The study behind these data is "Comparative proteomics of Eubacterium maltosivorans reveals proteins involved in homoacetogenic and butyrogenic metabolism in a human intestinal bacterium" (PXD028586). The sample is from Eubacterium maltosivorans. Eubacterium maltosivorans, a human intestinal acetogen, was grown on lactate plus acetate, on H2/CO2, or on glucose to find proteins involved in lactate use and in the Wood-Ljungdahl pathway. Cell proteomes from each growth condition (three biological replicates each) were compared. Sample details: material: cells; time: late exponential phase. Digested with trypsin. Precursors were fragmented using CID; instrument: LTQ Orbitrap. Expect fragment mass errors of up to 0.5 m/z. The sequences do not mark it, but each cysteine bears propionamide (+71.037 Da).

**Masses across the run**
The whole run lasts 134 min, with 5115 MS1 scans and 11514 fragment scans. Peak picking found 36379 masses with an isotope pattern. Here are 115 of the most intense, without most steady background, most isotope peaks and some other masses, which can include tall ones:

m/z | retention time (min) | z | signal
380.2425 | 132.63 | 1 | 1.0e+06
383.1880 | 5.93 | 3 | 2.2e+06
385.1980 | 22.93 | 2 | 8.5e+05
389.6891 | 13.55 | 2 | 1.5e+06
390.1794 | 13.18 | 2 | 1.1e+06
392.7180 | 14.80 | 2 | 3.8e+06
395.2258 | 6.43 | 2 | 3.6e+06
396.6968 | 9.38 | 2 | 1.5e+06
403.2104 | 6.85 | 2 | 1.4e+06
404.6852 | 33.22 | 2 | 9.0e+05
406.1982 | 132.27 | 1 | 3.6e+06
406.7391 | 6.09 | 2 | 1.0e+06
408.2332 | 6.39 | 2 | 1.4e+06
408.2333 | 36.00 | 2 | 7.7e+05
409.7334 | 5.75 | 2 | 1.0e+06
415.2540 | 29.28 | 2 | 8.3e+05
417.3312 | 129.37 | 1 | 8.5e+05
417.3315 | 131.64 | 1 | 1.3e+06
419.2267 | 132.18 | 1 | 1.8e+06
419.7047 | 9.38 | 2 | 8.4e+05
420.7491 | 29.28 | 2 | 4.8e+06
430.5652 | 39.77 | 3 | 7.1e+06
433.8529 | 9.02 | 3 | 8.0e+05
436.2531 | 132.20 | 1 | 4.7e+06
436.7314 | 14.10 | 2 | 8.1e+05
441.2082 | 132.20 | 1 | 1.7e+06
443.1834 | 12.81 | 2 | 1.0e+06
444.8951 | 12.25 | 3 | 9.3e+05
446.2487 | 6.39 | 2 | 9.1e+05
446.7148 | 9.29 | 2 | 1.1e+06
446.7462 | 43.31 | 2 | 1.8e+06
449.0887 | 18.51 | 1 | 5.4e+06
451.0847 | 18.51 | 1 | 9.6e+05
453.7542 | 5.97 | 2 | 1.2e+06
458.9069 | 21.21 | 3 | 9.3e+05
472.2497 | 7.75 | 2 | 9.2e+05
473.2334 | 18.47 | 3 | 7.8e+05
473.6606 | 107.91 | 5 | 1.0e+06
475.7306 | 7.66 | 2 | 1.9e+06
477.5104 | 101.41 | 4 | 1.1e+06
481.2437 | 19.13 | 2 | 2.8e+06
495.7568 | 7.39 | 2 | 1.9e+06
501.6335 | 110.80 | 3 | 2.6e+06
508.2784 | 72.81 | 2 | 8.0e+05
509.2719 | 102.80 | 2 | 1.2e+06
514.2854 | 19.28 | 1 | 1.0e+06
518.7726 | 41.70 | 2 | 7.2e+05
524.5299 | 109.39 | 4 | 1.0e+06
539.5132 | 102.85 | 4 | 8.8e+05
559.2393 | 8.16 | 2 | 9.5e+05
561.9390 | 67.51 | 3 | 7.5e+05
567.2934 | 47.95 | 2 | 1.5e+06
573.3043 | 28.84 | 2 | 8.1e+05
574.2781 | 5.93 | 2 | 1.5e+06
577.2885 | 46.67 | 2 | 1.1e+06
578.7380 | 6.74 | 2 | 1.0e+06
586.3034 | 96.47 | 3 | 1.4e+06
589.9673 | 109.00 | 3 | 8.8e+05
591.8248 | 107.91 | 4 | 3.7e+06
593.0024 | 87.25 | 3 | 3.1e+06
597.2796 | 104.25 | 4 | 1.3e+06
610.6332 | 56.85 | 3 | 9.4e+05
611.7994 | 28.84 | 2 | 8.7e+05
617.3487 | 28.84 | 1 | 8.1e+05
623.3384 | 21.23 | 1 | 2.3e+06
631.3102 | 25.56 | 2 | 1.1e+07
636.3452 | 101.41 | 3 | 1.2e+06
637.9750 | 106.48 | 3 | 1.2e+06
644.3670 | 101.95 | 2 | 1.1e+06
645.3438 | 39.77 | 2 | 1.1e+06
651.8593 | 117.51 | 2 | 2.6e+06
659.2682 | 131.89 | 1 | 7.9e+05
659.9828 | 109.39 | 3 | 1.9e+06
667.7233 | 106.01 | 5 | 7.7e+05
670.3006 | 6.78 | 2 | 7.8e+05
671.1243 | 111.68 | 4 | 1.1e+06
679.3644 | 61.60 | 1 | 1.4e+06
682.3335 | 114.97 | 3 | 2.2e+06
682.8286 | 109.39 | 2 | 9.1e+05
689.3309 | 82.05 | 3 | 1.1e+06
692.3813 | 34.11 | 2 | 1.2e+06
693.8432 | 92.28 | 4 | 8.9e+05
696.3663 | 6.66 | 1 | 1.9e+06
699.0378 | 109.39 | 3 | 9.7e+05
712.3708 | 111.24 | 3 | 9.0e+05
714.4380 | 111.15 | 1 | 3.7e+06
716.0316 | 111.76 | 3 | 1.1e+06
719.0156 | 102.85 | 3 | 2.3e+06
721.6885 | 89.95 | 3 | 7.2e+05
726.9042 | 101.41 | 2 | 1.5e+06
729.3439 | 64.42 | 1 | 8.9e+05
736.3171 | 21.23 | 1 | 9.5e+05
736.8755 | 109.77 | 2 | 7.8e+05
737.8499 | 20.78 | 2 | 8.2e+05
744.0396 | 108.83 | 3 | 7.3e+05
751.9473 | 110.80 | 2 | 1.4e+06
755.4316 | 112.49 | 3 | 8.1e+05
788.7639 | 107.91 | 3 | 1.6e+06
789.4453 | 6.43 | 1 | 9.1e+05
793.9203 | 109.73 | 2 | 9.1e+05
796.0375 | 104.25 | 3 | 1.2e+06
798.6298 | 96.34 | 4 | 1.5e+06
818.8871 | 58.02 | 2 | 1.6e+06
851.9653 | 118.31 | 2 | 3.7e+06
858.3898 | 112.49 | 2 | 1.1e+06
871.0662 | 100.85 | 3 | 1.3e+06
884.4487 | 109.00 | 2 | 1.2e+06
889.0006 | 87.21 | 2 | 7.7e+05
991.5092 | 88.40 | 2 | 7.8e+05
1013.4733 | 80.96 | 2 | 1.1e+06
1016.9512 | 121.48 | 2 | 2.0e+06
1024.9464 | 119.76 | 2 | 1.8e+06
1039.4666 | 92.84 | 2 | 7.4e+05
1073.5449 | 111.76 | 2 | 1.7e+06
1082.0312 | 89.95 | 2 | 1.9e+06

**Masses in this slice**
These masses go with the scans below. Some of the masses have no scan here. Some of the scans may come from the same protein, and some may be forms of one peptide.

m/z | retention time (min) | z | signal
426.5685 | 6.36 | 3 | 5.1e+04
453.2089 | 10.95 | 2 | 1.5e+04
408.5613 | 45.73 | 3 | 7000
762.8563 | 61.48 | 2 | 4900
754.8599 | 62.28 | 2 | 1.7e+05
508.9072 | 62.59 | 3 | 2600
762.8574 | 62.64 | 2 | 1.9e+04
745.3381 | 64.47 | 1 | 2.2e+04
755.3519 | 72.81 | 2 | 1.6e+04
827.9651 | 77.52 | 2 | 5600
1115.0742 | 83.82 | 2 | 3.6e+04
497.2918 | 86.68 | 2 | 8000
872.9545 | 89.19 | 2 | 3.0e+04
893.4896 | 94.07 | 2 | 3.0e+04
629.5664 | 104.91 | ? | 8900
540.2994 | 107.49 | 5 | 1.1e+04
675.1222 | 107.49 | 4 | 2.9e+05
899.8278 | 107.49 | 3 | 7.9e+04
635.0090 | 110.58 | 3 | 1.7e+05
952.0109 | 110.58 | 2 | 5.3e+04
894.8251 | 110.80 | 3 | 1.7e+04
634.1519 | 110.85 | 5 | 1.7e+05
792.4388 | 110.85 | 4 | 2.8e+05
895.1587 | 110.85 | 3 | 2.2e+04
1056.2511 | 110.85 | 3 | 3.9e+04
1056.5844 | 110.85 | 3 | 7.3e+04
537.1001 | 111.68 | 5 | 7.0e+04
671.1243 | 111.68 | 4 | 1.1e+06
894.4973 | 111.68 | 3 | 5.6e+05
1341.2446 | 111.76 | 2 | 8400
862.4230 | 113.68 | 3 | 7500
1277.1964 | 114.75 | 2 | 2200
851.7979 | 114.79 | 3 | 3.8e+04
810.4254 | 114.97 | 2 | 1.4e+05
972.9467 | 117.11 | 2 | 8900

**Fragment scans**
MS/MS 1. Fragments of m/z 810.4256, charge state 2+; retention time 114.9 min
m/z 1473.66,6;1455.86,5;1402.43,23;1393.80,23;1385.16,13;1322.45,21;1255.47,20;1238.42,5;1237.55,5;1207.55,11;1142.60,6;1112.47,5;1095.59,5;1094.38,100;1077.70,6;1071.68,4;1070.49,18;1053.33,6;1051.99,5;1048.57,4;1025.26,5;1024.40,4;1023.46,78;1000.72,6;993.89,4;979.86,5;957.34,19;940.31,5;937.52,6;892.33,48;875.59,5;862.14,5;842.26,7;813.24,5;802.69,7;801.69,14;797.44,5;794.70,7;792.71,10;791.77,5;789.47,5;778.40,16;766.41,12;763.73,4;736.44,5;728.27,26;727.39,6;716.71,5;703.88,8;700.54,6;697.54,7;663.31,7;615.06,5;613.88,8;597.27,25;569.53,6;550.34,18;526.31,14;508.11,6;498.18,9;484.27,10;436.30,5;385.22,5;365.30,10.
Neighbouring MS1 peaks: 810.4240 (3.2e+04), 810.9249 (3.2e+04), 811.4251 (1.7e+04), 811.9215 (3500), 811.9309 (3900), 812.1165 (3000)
Proposed peptide: ILADLAMNDINAFAK (0.99)
From: Large ribosomal subunit protein bL20 (rplT, A0A4P9C512)
Fragment annotation:
1094.38: y10+
1023.46: y9+
892.33: y8+
728.27: b7+
597.27: b6+
1402.43: b13+
1393.80: y13+
1322.45: y12+
1255.47: b12+
957.34: b9+
550.34: y5+
1070.49: b10+
778.40: y7+
526.31: b5+
801.69: p-H2O++
1207.55: y11+
365.30: y3+
498.18: a5+
663.31: y6+
842.26: b8+
1473.66: b14+
508.11: b5-H2O+
1053.33: b10-NH3+
436.30: y4+
940.31: b9-NH3+
1237.55: b12-H2O+
385.22: a4+
1024.40: y9+ isotope
1071.68: b10+ isotope

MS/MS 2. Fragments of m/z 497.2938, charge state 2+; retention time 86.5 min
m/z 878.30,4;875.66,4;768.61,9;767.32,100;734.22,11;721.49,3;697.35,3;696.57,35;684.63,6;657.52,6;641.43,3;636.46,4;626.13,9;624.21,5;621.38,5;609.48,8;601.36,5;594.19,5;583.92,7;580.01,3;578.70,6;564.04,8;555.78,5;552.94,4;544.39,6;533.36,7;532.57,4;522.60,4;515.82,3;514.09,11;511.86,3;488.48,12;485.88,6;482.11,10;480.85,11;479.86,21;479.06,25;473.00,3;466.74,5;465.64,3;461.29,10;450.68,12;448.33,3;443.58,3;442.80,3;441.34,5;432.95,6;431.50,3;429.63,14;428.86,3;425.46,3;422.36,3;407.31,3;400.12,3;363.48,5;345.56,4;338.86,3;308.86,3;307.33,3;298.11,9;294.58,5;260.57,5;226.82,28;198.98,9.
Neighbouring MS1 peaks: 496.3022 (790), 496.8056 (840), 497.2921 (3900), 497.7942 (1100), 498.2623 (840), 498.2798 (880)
Proposed peptide: LLAYAAMIK (0.95)
From: 2-oxoacid:ferredoxin oxidoreductase subunit gamma (CPZ25_019430, A0A4P9CCN2)
Fragment annotation:
767.32: y7+
696.57: y6+
488.48: p-H2O++
514.09: b5-H2O+
734.22: b7+
461.29: b4+
298.11: b3+
198.98: a2+
533.36: y5+

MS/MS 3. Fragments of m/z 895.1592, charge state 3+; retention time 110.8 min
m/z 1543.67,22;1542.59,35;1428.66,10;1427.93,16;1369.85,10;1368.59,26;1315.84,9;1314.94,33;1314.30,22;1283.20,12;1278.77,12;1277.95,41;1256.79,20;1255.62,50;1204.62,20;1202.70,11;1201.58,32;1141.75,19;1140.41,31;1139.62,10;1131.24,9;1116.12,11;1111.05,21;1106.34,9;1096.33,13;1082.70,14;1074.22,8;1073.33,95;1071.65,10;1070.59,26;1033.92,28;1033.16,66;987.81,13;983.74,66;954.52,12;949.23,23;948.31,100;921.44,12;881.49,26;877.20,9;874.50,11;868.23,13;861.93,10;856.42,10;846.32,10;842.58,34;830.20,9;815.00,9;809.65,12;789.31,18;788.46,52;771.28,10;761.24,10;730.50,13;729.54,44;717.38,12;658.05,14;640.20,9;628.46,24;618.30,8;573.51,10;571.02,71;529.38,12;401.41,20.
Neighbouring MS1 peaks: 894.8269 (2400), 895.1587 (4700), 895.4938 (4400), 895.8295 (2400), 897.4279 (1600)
Proposed peptide: KFENVVAPGGAMIIN(deam)ANLISLKPER at M+1 (0.75); or KFENVVAPGGAMIINAN(deam)LISLKPER at M+1 (0.15)
From: 2-oxoacid:ferredoxin oxidoreductase subunit gamma (CPZ25_019430, A0A4P9CCN2)
Fragment annotation for the leading candidate:
948.31: y18++
571.02: y10++
1033.16: y20++
983.74: y19++
788.46: b7+
1255.62: y11+
729.54: y6+
1277.95: y24++
1542.59: b15+
842.58: y7+ or y15++
1314.94: b13+
1201.58: b12+
1368.59: y12+
1070.59: b11+
628.46: y11++
1543.67: b15+ isotope
401.41: y3+
1256.79: y11+ isotope
1204.62: y23++
1141.75: b22++
789.31: b7+ isotope
1427.93: b14+
1082.70: y21++
658.05: b13++
730.50: y6+ isotope
921.44: b18++
717.38: b6+
529.38: y4+
1202.70: b12+ isotope
1139.62: y22++
1071.65: b11+ isotope
1315.84: b13+ isotope
618.30: b5+

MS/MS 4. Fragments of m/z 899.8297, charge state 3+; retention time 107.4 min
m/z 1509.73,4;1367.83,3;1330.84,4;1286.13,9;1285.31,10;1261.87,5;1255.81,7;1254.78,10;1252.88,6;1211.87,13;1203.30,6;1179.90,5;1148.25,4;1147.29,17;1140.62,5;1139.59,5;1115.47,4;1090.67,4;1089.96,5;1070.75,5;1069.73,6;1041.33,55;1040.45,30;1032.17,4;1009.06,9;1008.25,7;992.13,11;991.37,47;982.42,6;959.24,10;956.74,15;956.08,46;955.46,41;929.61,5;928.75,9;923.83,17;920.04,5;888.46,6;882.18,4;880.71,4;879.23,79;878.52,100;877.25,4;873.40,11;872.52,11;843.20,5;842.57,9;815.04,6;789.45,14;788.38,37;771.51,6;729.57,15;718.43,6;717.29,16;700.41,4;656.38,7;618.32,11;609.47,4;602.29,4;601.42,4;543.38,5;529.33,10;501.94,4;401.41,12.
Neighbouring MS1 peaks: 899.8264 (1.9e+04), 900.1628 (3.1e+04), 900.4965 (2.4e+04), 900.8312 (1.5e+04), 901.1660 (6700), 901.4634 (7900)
Proposed peptide: KFENVVAPGGAM(ox)IINANLISLKPER (0.99)
From: 2-oxoacid:ferredoxin oxidoreductase subunit gamma (CPZ25_019430, A0A4P9CCN2)
Fragment annotation:
878.52: y16++
991.37: y19++
955.46: y8+ or y18++
788.38: b7+
1040.45: y20++
1147.29: y22++
717.29: b6+
729.57: y6+
789.45: b7+ isotope
1211.87: y23++
401.41: y3+
618.32: b5+
529.33: y4+
1285.31: y24++
1254.78: y11+
842.57: y7+
928.75: b18++
1255.81: y11+ isotope
1069.73: y9+
771.51: b7-NH3+
718.43: b6+ isotope
1140.62: y10+
609.47: b12++
601.42: b5-NH3+
1330.84: b13+
700.41: b6-NH3+
1367.83: y12+

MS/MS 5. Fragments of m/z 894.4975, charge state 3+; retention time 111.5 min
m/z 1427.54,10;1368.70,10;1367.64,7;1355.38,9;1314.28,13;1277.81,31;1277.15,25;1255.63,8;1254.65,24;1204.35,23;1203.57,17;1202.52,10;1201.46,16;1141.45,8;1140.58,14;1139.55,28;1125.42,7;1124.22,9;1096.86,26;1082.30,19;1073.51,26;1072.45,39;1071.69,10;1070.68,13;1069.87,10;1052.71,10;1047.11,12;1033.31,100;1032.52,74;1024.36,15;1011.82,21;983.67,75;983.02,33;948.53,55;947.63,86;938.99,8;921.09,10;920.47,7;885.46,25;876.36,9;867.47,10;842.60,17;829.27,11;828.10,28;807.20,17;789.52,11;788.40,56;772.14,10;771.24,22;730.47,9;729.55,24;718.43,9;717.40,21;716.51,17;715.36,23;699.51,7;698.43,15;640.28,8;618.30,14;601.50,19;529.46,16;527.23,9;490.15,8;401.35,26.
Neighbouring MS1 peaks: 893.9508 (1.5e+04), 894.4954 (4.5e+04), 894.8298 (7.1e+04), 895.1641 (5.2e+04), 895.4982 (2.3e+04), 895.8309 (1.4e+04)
Compared with scan 4, the neutral mass is about 16.00 Da lighter. Recurring here: that scan's b5+, b6+, b7+, y3+, y6+, y7+ and y12+. Shifted by that mass, divided by the ion's charge: that scan's b12++ to 601.50, b18++ to 920.47, y19++ to 983.02, y20++ to 1032.52, y23++ to 1203.57.
Proposed peptide: KFENVVAPGGAMIINANLISLKPER (0.99)
From: 2-oxoacid:ferredoxin oxidoreductase subunit gamma (CPZ25_019430, A0A4P9CCN2)
Fragment annotation:
947.63: y18++
1032.52: y20++
788.40: b7+
983.02: y19++
401.35: y3+
1277.15: y24++
885.46: b8+
729.55: y6+
1254.65: y11+ or b24++
717.40: b6+
601.50: b12++
1082.30: y21++
842.60: y7+
807.20: b16++
1203.57: y23++
1201.46: b12+
618.30: b5+
1070.68: b11+
789.52: b7+ isotope
1071.69: b11+ isotope
1202.52: b12+ isotope
867.47: b8-H2O+
730.47: y6+ isotope
718.43: b6+ isotope
920.47: b18++
1367.64: y12+

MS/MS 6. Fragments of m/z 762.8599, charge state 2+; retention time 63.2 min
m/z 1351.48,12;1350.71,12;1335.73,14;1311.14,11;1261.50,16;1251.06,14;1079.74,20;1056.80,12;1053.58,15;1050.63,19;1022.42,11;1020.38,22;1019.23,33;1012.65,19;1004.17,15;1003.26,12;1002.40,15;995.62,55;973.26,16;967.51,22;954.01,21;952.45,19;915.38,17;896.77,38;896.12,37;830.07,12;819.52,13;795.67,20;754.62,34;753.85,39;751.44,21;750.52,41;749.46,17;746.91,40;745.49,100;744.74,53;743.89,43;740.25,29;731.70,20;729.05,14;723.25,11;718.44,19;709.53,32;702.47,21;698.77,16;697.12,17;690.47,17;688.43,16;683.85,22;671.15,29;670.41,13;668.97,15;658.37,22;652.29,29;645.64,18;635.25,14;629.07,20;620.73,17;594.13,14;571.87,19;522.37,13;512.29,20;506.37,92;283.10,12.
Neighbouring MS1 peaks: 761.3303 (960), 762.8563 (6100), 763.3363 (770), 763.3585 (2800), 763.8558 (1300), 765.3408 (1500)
Proposed peptide: NASSAVVM(ox)NEPSFR (0.99)
From: 2-oxoacid:ferredoxin oxidoreductase subunit gamma (CPZ25_019430, A0A4P9CCN2)
Fragment annotation:
506.37: y4+
995.62: y8+
753.85: p-H2O++
896.77: y7+
512.29: b6-H2O+
749.46: y6+
1002.40: b10-NH3+
635.25: y5+
670.41: y12++
1350.71: b13+

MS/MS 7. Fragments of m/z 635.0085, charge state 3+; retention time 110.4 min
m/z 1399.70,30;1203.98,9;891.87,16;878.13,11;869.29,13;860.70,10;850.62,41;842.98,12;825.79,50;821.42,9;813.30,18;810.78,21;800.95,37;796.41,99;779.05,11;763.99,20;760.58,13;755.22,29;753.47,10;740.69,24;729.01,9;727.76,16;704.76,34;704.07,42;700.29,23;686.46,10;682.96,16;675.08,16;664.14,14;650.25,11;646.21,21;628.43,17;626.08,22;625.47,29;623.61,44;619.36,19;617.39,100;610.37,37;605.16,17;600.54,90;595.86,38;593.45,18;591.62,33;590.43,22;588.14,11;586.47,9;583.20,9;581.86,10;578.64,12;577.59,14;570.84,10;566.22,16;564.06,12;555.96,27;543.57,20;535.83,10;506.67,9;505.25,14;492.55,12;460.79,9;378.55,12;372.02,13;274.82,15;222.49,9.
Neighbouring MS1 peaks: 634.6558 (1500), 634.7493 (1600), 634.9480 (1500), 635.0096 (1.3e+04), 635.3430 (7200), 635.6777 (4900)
Proposed peptide: SKNLLDDGQDIVTPLFK (0.90)
From: DUF7973 domain-containing protein (CPZ25_010655, A0A4V1GM21)
Fragment annotation:
796.41: b15-H2O++
600.54: b11++
704.07: y6+
591.62: b11-H2O++ or b11-NH3++
1399.70: b13+
700.29: b13++
543.57: b10++
605.16: y5+
588.14: y5-NH3+

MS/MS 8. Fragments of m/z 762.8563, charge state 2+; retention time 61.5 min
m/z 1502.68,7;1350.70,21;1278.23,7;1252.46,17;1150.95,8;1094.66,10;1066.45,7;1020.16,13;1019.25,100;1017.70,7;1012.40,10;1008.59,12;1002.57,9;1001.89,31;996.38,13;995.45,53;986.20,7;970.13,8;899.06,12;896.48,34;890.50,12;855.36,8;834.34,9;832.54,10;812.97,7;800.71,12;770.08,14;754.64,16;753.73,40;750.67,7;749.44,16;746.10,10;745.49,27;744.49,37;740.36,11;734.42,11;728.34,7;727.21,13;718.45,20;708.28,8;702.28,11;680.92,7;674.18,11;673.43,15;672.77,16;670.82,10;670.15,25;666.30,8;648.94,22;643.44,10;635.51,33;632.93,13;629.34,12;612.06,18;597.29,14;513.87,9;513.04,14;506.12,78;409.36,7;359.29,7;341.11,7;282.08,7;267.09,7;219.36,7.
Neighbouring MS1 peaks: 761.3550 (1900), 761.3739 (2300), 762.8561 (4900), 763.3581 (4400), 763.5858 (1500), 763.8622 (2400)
The same precursor as scan 6, but 2 min earlier. Recurring here: scan 6's b13+, y4+, y5+, y6+, y7+ and y8+.
Proposed peptide: NASSAVVM(ox)NEPSFR (0.99)
From: 2-oxoacid:ferredoxin oxidoreductase subunit gamma (CPZ25_019430, A0A4P9CCN2)
Fragment annotation:
1019.25: b10+
506.12: y4+
995.45: y8+
753.73: p-H2O++
896.48: y7+
635.51: y5+
1350.70: b13+
1252.46: y11+
749.44: y6+
1020.16: b10+ isotope
996.38: y8+ isotope
890.50: b9+
629.34: b7+
1094.66: y9+
1002.57: b10-NH3+
409.36: y3+

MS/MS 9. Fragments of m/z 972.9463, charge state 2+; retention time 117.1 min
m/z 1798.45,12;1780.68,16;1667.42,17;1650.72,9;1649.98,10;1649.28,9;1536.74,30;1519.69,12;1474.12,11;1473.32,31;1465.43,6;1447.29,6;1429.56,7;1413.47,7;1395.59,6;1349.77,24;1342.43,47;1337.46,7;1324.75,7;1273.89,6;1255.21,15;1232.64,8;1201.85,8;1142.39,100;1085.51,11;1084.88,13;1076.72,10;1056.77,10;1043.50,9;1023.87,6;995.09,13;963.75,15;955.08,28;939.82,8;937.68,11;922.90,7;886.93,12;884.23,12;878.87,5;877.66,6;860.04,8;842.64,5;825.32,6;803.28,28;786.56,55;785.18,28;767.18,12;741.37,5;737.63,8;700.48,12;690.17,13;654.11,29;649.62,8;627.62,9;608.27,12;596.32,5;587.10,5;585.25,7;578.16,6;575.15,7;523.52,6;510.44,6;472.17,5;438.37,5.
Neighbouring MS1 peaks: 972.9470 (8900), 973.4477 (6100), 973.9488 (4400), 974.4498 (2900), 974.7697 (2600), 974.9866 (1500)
Proposed peptide: ATGEIMSIGNSFEQAMMK (0.99)
From: Carbamoyl phosphate synthase large chain (carB, A0A4V1GM06)
Fragment annotation:
1142.39: y10+
1342.43: y12+
1473.32: y13+
1536.74: b15+
785.18: b8-H2O+
803.28: b8+
1667.42: b16+
1780.68: b17-H2O+
1255.21: y11+
963.75: p-H2O++
690.17: b7+
608.27: y5+
886.93: y16++
884.23: y7+
1798.45: b17+
937.68: y17++
1085.51: y9+
1474.12: y13+ isotope
1043.50: b11-H2O+
737.63: y13++
860.04: b9+
575.15: a6+
585.25: b6-H2O+
1337.46: b13+
1465.43: b14+
472.17: b5+

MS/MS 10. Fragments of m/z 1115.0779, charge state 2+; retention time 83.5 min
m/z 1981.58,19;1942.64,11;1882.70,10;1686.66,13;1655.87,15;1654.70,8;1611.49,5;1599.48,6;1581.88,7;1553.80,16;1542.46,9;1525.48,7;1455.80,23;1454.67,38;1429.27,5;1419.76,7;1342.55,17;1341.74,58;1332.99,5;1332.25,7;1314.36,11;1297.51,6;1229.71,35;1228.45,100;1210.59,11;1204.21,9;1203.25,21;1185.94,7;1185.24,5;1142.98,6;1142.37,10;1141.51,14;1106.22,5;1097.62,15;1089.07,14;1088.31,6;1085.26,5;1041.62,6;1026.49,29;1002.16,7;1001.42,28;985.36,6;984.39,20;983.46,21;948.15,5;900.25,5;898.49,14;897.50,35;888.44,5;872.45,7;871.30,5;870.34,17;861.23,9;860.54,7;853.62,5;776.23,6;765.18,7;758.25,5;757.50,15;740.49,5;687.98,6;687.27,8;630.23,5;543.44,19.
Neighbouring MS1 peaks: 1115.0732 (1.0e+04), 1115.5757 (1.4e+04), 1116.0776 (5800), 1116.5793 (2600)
Proposed peptide: GGTANCTVIISDEPIGSPVVTK (0.99)
From: 2-oxoacid:ferredoxin oxidoreductase subunit gamma (CPZ25_019430, A0A4P9CCN2)
Fragment annotation:
1228.45: y12+
1341.74: y13+
1454.67: y14+
897.50: y9+
1026.49: y10+
1001.42: b10+
1455.80: y14+ isotope
983.46: b10-H2O+
1203.25: b12+
543.44: y5+
1342.55: y13+ isotope
870.34: b9-H2O+
1553.80: y15+
1141.51: y11+
898.49: y9+ isotope
1686.66: b17+
1314.36: b13-H2O+
1210.59: y12-H2O+
1942.64: y18+
1142.37: y11+ isotope
1882.70: b19+
1542.46: b15+
1204.21: b12+ isotope
1654.70: y16+
687.27: y7+
1088.31: b11+
630.23: y6+
1106.22: p-H2O++
888.44: b9+
758.25: b8-NH3+

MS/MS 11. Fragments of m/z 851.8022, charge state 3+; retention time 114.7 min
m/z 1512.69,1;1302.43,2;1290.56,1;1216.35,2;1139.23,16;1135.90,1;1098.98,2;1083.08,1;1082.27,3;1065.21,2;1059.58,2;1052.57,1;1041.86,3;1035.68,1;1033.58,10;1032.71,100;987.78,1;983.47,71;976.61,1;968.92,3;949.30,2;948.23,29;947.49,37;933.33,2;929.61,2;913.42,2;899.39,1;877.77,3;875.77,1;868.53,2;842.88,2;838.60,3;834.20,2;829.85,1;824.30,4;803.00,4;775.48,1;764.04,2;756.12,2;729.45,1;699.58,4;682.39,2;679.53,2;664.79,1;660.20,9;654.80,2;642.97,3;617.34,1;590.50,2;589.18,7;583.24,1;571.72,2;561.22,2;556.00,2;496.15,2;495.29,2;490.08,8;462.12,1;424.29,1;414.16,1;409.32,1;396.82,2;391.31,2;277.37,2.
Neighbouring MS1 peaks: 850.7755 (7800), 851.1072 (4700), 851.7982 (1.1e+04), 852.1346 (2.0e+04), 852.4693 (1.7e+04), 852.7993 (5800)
Against scan 5, the neutral mass is about 128.09 Da lighter. Recurring here: that scan's y18++, y19++, y20++ and y21++. Moved by the same mass, divided by the ion's charge: scan 5's b5+ to 490.08 (b4+ here), b6+ to 589.18 (b5+ here), b7+ to 660.20 (b6+ here), y23++ to 1139.23 (y22++ here).
Proposed peptide: FENVVAPGGAMIINANLISLKPER (0.90)
From: 2-oxoacid:ferredoxin oxidoreductase subunit gamma (CPZ25_019430, A0A4P9CCN2)
Fragment annotation:
1032.71: y20++
983.47: y19++
947.49: y18++
948.23: b19-NH3++
1139.23: y22++
660.20: b6+
490.08: b4+
589.18: b5+
803.00: y23+++
824.30: y7-H2O+
1082.27: y21++
561.22: a5+

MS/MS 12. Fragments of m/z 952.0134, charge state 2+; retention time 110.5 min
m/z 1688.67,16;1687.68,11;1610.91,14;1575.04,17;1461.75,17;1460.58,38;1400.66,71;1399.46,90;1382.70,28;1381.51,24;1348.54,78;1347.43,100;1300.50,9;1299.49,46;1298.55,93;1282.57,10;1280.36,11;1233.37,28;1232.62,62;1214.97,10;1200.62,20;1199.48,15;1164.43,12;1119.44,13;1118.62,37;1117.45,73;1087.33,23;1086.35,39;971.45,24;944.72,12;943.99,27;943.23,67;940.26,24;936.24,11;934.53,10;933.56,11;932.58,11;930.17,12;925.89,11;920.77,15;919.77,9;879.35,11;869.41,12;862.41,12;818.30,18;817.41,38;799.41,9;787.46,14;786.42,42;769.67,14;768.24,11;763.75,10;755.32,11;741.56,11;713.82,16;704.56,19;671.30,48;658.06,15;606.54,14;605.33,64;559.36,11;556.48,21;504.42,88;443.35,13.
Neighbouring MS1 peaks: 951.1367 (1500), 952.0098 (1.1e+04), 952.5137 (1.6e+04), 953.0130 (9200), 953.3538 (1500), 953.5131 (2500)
The same neutral mass as scan 7, in a different charge state and at about the same time. The peaks in common include that scan's b13+, y5+ and y6+.
Proposed peptide: SKNLLDDGQDIVTPLFK (0.99)
From: DUF7973 domain-containing protein (CPZ25_010655, A0A4V1GM21)
Fragment annotation:
1347.43: y12+
1298.55: b12+
1399.46: b13+
504.42: y4+
1348.54: y12+ isotope
1117.45: y10+
943.23: p-H2O++
605.33: y5+
1232.62: y11+
671.30: b6+
1299.49: b12+ isotope
786.42: b7+
1086.35: b10+
1460.58: y13+
817.41: y7+
1118.62: y10+ isotope
1382.70: b13-NH3+
971.45: b9+
1381.51: b13-H2O+
1087.33: b10+ isotope
556.48: b5+
704.56: y6+
818.30: y7+ isotope
1461.75: y13+ isotope
1199.48: b11+
787.46: b7+ isotope
443.35: b4+
768.24: b7-H2O+
932.58: y8+
1687.68: y15+
559.36: y10++
799.41: y7-H2O+

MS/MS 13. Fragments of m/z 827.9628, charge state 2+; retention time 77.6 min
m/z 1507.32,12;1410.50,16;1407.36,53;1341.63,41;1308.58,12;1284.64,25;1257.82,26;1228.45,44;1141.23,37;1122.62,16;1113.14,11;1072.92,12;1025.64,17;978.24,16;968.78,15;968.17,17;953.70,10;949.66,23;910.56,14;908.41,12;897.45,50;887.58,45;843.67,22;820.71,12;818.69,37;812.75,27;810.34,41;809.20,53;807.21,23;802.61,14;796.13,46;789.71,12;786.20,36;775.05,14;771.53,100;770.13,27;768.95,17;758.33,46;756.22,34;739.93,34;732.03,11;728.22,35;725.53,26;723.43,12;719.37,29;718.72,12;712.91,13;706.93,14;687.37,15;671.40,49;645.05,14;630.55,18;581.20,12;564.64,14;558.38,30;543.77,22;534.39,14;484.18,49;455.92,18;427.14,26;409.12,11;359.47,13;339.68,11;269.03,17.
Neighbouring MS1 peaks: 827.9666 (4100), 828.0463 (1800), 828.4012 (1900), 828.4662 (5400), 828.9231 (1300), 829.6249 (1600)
Relative to scan 10, this peptide measures about 574.23 Da lighter. The peaks in common include scan 10's y7+, y9+, y11+, y12+ and y13+. Moved by the same mass: that scan's b10+ to 427.14 (b4+ here), b19+ to 1308.58 (b13+ here).
Proposed peptide: TVIISDEPIGSPVVTK (0.99)
From: 2-oxoacid:ferredoxin oxidoreductase subunit gamma (CPZ25_019430, A0A4P9CCN2)
Fragment annotation:
897.45: y9+
671.40: y13++
758.33: b7+
1228.45: y12+
1341.63: y13+
1141.23: y11+
818.69: p-H2O++
728.22: y14++
427.14: b4+
687.37: y7+
1308.58: b13+
409.12: b4-H2O+

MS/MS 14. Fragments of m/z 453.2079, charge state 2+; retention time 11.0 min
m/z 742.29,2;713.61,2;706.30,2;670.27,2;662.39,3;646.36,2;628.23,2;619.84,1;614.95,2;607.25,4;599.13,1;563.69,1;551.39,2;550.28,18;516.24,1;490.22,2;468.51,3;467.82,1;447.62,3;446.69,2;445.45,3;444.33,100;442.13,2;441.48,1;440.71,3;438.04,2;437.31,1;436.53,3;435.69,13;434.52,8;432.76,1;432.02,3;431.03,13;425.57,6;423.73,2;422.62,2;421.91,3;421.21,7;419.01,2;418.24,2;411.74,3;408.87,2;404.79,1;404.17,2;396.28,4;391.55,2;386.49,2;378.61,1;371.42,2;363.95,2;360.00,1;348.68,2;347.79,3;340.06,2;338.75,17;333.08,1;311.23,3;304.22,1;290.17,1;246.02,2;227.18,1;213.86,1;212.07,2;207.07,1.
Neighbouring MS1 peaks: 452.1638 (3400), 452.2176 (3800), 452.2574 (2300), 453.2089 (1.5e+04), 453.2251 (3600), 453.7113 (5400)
Proposed peptide: QAGVEMDR (0.45); or anything else (0.55)
From: Large ribosomal subunit protein bL20 (rplT, A0A4P9C512), if the peptide is right
Fragment annotation:
444.33: p-H2O++
550.28: y4+
421.21: y3+
706.30: y6+
404.17: y3-NH3+
551.39: y4+ isotope

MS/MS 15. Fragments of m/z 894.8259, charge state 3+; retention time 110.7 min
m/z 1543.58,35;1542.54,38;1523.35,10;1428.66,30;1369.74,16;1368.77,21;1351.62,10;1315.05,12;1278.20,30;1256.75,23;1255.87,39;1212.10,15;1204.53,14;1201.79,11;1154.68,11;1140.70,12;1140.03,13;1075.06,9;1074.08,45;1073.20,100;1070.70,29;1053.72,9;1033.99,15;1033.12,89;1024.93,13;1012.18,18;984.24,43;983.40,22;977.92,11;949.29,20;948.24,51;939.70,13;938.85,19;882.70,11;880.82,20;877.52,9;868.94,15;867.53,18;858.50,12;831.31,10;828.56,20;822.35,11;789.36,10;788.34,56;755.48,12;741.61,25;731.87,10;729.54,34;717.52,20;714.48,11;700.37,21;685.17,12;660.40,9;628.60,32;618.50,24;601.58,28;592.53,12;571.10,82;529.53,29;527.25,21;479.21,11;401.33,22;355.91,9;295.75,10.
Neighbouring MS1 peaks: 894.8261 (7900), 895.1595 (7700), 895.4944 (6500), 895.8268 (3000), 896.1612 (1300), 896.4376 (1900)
Compared with scan 5, the neutral mass is about 0.99 Da heavier. Shared peaks include scan 5's b5+, b6+, b7+, b11+, b12+, b12++, y3+ and y6+.
Proposed peptide: KFENVVAPGGAMIIN(deam)ANLISLKPER (0.80); or KFENVVAPGGAMIINAN(deam)LISLKPER (0.20)
The fragments leave the site open.
From: 2-oxoacid:ferredoxin oxidoreductase subunit gamma (CPZ25_019430, A0A4P9CCN2)
Fragment annotation for the leading candidate:
1033.12: y20++
571.10: y10++
788.34: b7+
948.24: y18++
1255.87: y11+
729.54: y6+
628.60: y11++
529.53: y4+
1070.70: b11+
601.58: b12++
741.61: y13++
618.50: b5+
1256.75: y11+ isotope
401.33: y3+
1368.77: y12+
717.52: b6+
867.53: b8-H2O+
1012.18: b20-H2O++
1369.74: y12+ isotope
1204.53: y23++
1140.03: y22++
592.53: b12-H2O++
685.17: y12++
1140.70: y10+
714.48: b14++
977.92: b19++
1201.79: b12+
789.36: b7+ isotope
1053.72: b11-NH3+

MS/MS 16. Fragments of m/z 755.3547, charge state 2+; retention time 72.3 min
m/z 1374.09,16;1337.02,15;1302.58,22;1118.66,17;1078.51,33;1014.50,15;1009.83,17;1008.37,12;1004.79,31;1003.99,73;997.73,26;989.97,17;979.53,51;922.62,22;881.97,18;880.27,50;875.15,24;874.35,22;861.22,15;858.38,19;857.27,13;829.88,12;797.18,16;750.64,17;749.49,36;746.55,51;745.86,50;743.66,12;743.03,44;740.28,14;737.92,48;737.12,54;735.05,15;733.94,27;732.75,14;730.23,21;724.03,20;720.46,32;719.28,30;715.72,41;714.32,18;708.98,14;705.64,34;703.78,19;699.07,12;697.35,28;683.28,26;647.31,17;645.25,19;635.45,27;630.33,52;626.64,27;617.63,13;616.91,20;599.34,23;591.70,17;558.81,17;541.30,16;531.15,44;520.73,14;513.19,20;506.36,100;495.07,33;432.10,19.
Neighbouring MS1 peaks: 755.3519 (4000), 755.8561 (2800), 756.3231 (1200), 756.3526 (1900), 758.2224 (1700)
Relative to scan 8, this peptide measures about 15.00 Da lighter. Shared peaks include scan 8's y4+, y5+ and y6+.
Proposed peptide: N(deam)ASSAVVMNEPSFR (0.95)
From: 2-oxoacid:ferredoxin oxidoreductase subunit gamma (CPZ25_019430, A0A4P9CCN2)
Fragment annotation:
506.36: y4+
630.33: b7+
746.55: p-H2O++
979.53: y8+
880.27: y7+
531.15: b6+
749.49: y6+
1078.51: y9+
635.45: y5+
513.19: b6-H2O+
432.10: b5+
858.38: b9-NH3+
750.64: y6+ isotope

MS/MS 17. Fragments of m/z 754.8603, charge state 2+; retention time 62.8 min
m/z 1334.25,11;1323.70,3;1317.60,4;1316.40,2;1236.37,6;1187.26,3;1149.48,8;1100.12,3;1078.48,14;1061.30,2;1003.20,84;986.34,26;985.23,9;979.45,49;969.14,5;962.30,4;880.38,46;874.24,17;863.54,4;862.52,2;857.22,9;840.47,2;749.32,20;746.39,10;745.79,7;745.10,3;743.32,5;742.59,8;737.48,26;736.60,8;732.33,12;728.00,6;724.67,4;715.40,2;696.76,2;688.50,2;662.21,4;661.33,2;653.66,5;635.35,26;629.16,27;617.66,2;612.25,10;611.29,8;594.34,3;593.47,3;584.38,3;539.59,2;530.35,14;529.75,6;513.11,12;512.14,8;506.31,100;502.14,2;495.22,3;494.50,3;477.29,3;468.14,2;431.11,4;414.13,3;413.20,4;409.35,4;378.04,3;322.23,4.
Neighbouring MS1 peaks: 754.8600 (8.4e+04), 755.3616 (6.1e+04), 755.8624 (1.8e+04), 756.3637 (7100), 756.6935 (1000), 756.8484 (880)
Compared with scan 16, the neutral mass is about 0.99 Da lighter. Recurring here: that scan's y4+, y5+, y6+, y7+, y8+ and y9+.
Proposed peptide: NASSAVVMNEPSFR (0.99)
From: 2-oxoacid:ferredoxin oxidoreductase subunit gamma (CPZ25_019430, A0A4P9CCN2)
Fragment annotation:
506.31: y4+
1003.20: b10+
979.45: y8+
880.38: y7+
629.16: b7+
635.35: y5+
986.34: b10-NH3+
749.32: y6+
874.24: b9+
530.35: b6+
1078.48: y9+
513.11: b6-NH3+
732.33: y6-NH3+ or a8+
612.25: b7-NH3+
857.22: b9-NH3+
985.23: b10-H2O+
611.29: b7-H2O+
1149.48: y10+
512.14: b6-H2O+
745.79: p-H2O++
743.32: b8-NH3+
431.11: b5+
409.35: y3+
322.23: y2+
413.20: b5-H2O+
1317.60: b13-NH3+
1323.70: y12+
502.14: a6+

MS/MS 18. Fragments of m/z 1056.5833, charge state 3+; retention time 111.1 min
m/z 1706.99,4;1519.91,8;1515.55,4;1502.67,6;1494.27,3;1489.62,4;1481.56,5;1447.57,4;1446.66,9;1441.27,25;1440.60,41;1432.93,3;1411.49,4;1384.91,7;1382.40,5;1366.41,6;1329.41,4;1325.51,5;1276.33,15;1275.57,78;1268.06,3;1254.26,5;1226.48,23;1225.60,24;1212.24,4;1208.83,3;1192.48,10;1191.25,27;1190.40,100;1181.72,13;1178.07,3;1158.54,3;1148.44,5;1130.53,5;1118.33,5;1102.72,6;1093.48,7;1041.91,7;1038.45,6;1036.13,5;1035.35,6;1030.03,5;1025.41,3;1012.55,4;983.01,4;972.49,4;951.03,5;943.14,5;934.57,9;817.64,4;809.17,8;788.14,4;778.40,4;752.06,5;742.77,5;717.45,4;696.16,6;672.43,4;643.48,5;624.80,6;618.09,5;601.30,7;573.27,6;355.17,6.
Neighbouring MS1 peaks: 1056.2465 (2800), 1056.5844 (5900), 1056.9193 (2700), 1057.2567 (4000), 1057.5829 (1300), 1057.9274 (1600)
Proposed peptide: KFENVVAPGGAMIINANLISLKPERTDIR at M+1 (0.20); or KFENVVAPGGAMIINAN(deam)LISLKPERTDIR (0.15); or anything else (0.65)
The extra dalton could be deamidation or an isotope peak.
From: 2-oxoacid:ferredoxin oxidoreductase subunit gamma (CPZ25_019430, A0A4P9CCN2), if the peptide is right
Fragment annotation for the leading candidate:
1190.40: y22++
1275.57: y24++
1440.60: b27++ or y12+
1225.60: y23++
1446.66: y27++
1519.91: y28++
1254.26: b24++
717.45: b6+

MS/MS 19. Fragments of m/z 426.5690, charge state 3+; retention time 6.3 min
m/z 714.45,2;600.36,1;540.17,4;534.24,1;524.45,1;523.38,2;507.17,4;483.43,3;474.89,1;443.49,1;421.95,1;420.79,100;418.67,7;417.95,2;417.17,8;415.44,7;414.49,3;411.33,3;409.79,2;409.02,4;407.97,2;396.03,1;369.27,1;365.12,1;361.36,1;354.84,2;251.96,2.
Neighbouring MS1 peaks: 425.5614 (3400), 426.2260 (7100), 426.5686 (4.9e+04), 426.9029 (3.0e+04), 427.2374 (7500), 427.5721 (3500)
Proposed peptide: QALEKGKNYAR (0.99)
From: 2-oxoacid:ferredoxin oxidoreductase subunit gamma (CPZ25_019430, A0A4P9CCN2)
Fragment annotation:
420.79: p-H2O+++
418.67: y7++
540.17: y9++
483.43: y8++

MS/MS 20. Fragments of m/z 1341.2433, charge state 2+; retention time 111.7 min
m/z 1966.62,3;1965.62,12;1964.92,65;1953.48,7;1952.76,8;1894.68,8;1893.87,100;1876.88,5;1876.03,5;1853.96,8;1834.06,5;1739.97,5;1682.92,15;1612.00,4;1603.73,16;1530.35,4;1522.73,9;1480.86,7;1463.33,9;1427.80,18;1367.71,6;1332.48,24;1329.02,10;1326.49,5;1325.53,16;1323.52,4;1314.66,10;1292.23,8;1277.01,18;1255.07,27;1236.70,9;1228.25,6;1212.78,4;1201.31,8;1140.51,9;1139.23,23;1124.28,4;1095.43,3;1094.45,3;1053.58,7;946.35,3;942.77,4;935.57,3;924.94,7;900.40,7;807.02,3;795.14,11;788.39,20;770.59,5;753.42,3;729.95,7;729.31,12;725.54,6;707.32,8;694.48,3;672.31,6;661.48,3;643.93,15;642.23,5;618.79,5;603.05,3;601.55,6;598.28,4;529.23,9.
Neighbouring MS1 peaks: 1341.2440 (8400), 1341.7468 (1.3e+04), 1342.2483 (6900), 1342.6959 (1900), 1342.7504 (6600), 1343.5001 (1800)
The same neutral mass as scan 5, in a different charge state and at about the same time. Shared peaks include scan 5's b7+, y6+, y12+ and y24++.
Proposed peptide: KFENVVAPGGAMIINANLISLKPER (0.99)
From: 2-oxoacid:ferredoxin oxidoreductase subunit gamma (CPZ25_019430, A0A4P9CCN2)
Fragment annotation:
1893.87: y18+
1964.92: y19+
1332.48: p-H2O++
1139.23: y22++
788.39: b7+
1427.80: b14+
1277.01: y24++
1682.92: y15+
729.31: y6+
1314.66: b13+
1236.70: y11-H2O+
529.23: y4+
1140.51: y10+
1894.68: y18+ isotope
1952.76: b19+
1480.86: y13+
1053.58: b11-NH3+
1367.71: y12+
1876.03: y18-H2O+
1739.97: y16+
642.23: y5+
1612.00: y14+

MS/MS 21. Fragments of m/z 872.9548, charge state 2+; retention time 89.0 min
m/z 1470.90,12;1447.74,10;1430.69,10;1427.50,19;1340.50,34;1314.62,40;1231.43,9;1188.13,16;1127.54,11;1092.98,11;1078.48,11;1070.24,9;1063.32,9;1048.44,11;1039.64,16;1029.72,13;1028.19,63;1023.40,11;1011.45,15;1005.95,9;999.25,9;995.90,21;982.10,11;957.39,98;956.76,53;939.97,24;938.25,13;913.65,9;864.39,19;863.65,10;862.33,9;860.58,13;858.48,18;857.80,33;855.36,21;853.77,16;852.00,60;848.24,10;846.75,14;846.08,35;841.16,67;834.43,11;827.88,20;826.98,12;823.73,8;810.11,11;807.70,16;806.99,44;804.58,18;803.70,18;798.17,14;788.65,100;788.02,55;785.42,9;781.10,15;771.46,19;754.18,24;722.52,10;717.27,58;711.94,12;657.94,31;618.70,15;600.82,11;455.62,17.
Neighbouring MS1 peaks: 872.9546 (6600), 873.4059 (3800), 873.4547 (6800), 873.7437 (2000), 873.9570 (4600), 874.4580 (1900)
Against scan 5, this peptide measures about 936.58 Da lighter. Recurring here: scan 5's b6+, b7+ and b16++.
Proposed peptide: KFENVVAPGGAMIINAN (0.99)
From: 2-oxoacid:ferredoxin oxidoreductase subunit gamma (CPZ25_019430, A0A4P9CCN2)
Fragment annotation:
957.39: y10+
1028.19: y11+
717.27: b6+
788.02: b7+
806.99: b16++
1314.62: b13+
1340.50: y14+
657.94: b13++
1427.50: b14+
771.46: b15++ or b7-NH3+
1011.45: y11-NH3+
1127.54: y12+
999.25: b10+

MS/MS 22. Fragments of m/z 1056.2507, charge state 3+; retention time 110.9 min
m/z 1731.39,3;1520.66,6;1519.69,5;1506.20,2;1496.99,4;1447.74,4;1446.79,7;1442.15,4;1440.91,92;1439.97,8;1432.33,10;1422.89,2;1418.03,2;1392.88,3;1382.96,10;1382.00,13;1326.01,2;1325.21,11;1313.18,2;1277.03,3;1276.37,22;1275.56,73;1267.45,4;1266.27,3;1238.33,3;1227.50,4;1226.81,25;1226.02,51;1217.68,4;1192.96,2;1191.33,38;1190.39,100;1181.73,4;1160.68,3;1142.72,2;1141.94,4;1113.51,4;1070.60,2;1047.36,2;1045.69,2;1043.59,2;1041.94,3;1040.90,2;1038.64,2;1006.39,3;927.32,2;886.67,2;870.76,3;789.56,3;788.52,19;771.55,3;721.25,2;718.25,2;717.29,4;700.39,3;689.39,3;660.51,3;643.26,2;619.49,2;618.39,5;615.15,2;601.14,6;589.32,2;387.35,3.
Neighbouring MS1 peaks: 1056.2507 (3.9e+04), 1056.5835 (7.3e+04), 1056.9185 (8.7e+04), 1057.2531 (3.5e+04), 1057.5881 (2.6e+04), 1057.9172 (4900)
Relative to scan 5, this peptide measures about 485.26 Da heavier. Shared peaks include scan 5's b5+, b6+, b7+ and b11+. Shifted by that mass, divided by the ion's charge: that scan's y3+ to 886.67 (y7+ here), y18++ to 1190.39 (y22++ here), y19++ to 1226.02 (y23++ here), y20++ to 1275.56 (y24++ here), y21++ to 1325.21 (y25++ here).
Proposed peptide: KFENVVAPGGAMIINANLISLKPERTDIR (0.99)
From: 2-oxoacid:ferredoxin oxidoreductase subunit gamma (CPZ25_019430, A0A4P9CCN2)
Fragment annotation:
1190.39: y22++
1440.91: y12+
1275.56: y24++
1226.02: y23++
788.52: b7+
1382.00: y26++
1325.21: y25++
1439.97: b27++
618.39: b5+
717.29: b6+
1113.51: y20++
1496.99: b28++
387.35: b3-H2O+
700.39: b6-NH3+
870.76: y15++
660.51: y5+
1266.27: y24-H2O++
721.25: y12++
718.25: b6+ isotope
619.49: b5+ isotope
886.67: y7+
1070.60: b11+

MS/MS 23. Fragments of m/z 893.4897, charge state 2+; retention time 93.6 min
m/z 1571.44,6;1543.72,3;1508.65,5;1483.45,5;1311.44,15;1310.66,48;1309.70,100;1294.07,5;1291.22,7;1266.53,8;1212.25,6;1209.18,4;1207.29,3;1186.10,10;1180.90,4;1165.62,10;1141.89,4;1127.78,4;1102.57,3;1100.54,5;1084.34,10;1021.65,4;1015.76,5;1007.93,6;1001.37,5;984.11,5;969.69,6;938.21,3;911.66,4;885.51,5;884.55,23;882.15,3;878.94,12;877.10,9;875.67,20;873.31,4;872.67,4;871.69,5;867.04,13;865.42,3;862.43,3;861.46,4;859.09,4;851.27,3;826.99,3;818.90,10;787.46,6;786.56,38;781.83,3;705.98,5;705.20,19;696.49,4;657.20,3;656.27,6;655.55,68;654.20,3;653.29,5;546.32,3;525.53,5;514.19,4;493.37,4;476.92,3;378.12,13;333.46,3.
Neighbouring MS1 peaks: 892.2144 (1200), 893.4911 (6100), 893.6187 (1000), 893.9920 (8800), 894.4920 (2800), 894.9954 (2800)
Proposed peptide: TIYVPAGDIAKELGNPK (0.99)
From: 2-oxoacid:ferredoxin oxidoreductase subunit gamma (CPZ25_019430, A0A4P9CCN2)
Fragment annotation:
1309.70: y13+
655.55: y13++
1310.66: y13+ isotope
786.56: y15++
884.55: p-H2O++
705.20: y14++
378.12: b3+
1084.34: y10+
1001.37: b10+
546.32: a5+

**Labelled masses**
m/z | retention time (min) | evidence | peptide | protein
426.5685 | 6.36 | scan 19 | QALEKGKNYAR | 2-oxoacid:ferredoxin oxidoreductase subunit gamma (A0A4P9CCN2)
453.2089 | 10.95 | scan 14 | QAGVEMDR (only a guess) | rplT, if the peptide is right
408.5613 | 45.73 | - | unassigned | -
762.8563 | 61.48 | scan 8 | NASSAVVM(ox)NEPSFR | 2-oxoacid:ferredoxin oxidoreductase subunit gamma (A0A4P9CCN2)
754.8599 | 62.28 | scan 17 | NASSAVVMNEPSFR | 2-oxoacid:ferredoxin oxidoreductase subunit gamma (A0A4P9CCN2)
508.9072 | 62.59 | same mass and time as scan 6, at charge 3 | NASSAVVM(ox)NEPSFR | 2-oxoacid:ferredoxin oxidoreductase subunit gamma (A0A4P9CCN2)
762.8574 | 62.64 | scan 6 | NASSAVVM(ox)NEPSFR | 2-oxoacid:ferredoxin oxidoreductase subunit gamma (A0A4P9CCN2)
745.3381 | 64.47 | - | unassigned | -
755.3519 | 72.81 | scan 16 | N(deam)ASSAVVMNEPSFR | 2-oxoacid:ferredoxin oxidoreductase subunit gamma (A0A4P9CCN2)
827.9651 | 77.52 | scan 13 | TVIISDEPIGSPVVTK | 2-oxoacid:ferredoxin oxidoreductase subunit gamma (A0A4P9CCN2)
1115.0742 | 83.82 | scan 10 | GGTANCTVIISDEPIGSPVVTK | 2-oxoacid:ferredoxin oxidoreductase subunit gamma (A0A4P9CCN2)
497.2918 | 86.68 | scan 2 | LLAYAAMIK | 2-oxoacid:ferredoxin oxidoreductase subunit gamma (A0A4P9CCN2)
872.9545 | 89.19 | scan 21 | KFENVVAPGGAMIINAN | 2-oxoacid:ferredoxin oxidoreductase subunit gamma (A0A4P9CCN2)
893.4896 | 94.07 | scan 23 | TIYVPAGDIAKELGNPK | 2-oxoacid:ferredoxin oxidoreductase subunit gamma (A0A4P9CCN2)
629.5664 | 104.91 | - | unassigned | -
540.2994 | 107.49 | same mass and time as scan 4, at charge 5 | KFENVVAPGGAM(ox)IINANLISLKPER | 2-oxoacid:ferredoxin oxidoreductase subunit gamma (A0A4P9CCN2)
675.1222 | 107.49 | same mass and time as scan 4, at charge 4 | KFENVVAPGGAM(ox)IINANLISLKPER | 2-oxoacid:ferredoxin oxidoreductase subunit gamma (A0A4P9CCN2)
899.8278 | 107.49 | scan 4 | KFENVVAPGGAM(ox)IINANLISLKPER | 2-oxoacid:ferredoxin oxidoreductase subunit gamma (A0A4P9CCN2)
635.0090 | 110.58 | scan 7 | SKNLLDDGQDIVTPLFK | DUF7973 domain-containing protein (A0A4V1GM21)
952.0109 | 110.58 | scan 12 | SKNLLDDGQDIVTPLFK | DUF7973 domain-containing protein (A0A4V1GM21)
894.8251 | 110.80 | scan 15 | KFENVVAPGGAMIIN(deam)ANLISLKPER (site uncertain) | 2-oxoacid:ferredoxin oxidoreductase subunit gamma (A0A4P9CCN2)
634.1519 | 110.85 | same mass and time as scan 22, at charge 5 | KFENVVAPGGAMIINANLISLKPERTDIR | 2-oxoacid:ferredoxin oxidoreductase subunit gamma (A0A4P9CCN2)
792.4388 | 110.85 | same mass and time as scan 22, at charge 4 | KFENVVAPGGAMIINANLISLKPERTDIR | 2-oxoacid:ferredoxin oxidoreductase subunit gamma (A0A4P9CCN2)
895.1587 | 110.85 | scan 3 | KFENVVAPGGAMIIN(deam)ANLISLKPER at M+1 (uncertain) | 2-oxoacid:ferredoxin oxidoreductase subunit gamma (A0A4P9CCN2)
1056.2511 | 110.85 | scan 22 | KFENVVAPGGAMIINANLISLKPERTDIR | 2-oxoacid:ferredoxin oxidoreductase subunit gamma (A0A4P9CCN2)
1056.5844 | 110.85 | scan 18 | KFENVVAPGGAMIINANLISLKPERTDIR at M+1 (only a guess) | 2-oxoacid:ferredoxin oxidoreductase subunit gamma (A0A4P9CCN2), if the peptide is right
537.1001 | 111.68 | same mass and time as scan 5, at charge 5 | KFENVVAPGGAMIINANLISLKPER | 2-oxoacid:ferredoxin oxidoreductase subunit gamma (A0A4P9CCN2)
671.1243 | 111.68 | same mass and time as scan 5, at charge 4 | KFENVVAPGGAMIINANLISLKPER | 2-oxoacid:ferredoxin oxidoreductase subunit gamma (A0A4P9CCN2)
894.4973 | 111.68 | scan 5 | KFENVVAPGGAMIINANLISLKPER | 2-oxoacid:ferredoxin oxidoreductase subunit gamma (A0A4P9CCN2)
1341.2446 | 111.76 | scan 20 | KFENVVAPGGAMIINANLISLKPER | 2-oxoacid:ferredoxin oxidoreductase subunit gamma (A0A4P9CCN2)
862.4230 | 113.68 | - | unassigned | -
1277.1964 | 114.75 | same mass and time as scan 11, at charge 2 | FENVVAPGGAMIINANLISLKPER | 2-oxoacid:ferredoxin oxidoreductase subunit gamma (A0A4P9CCN2)
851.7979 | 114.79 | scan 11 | FENVVAPGGAMIINANLISLKPER | 2-oxoacid:ferredoxin oxidoreductase subunit gamma (A0A4P9CCN2)
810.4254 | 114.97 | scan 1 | ILADLAMNDINAFAK | rplT
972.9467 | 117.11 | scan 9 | ATGEIMSIGNSFEQAMMK | carB

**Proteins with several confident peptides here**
- Scans 2, 3, 4, 5, 6, 8, 10, 11, 13, 15, 16, 17, 19, 20, 21, 22 and 23: 10 peptides of 2-oxoacid:ferredoxin oxidoreductase subunit gamma (CPZ25_019430, A0A4P9CCN2). These scans cover residues 22-30, 46-127 and 170-180 of its 183 residues. Scan 18 may belong here too.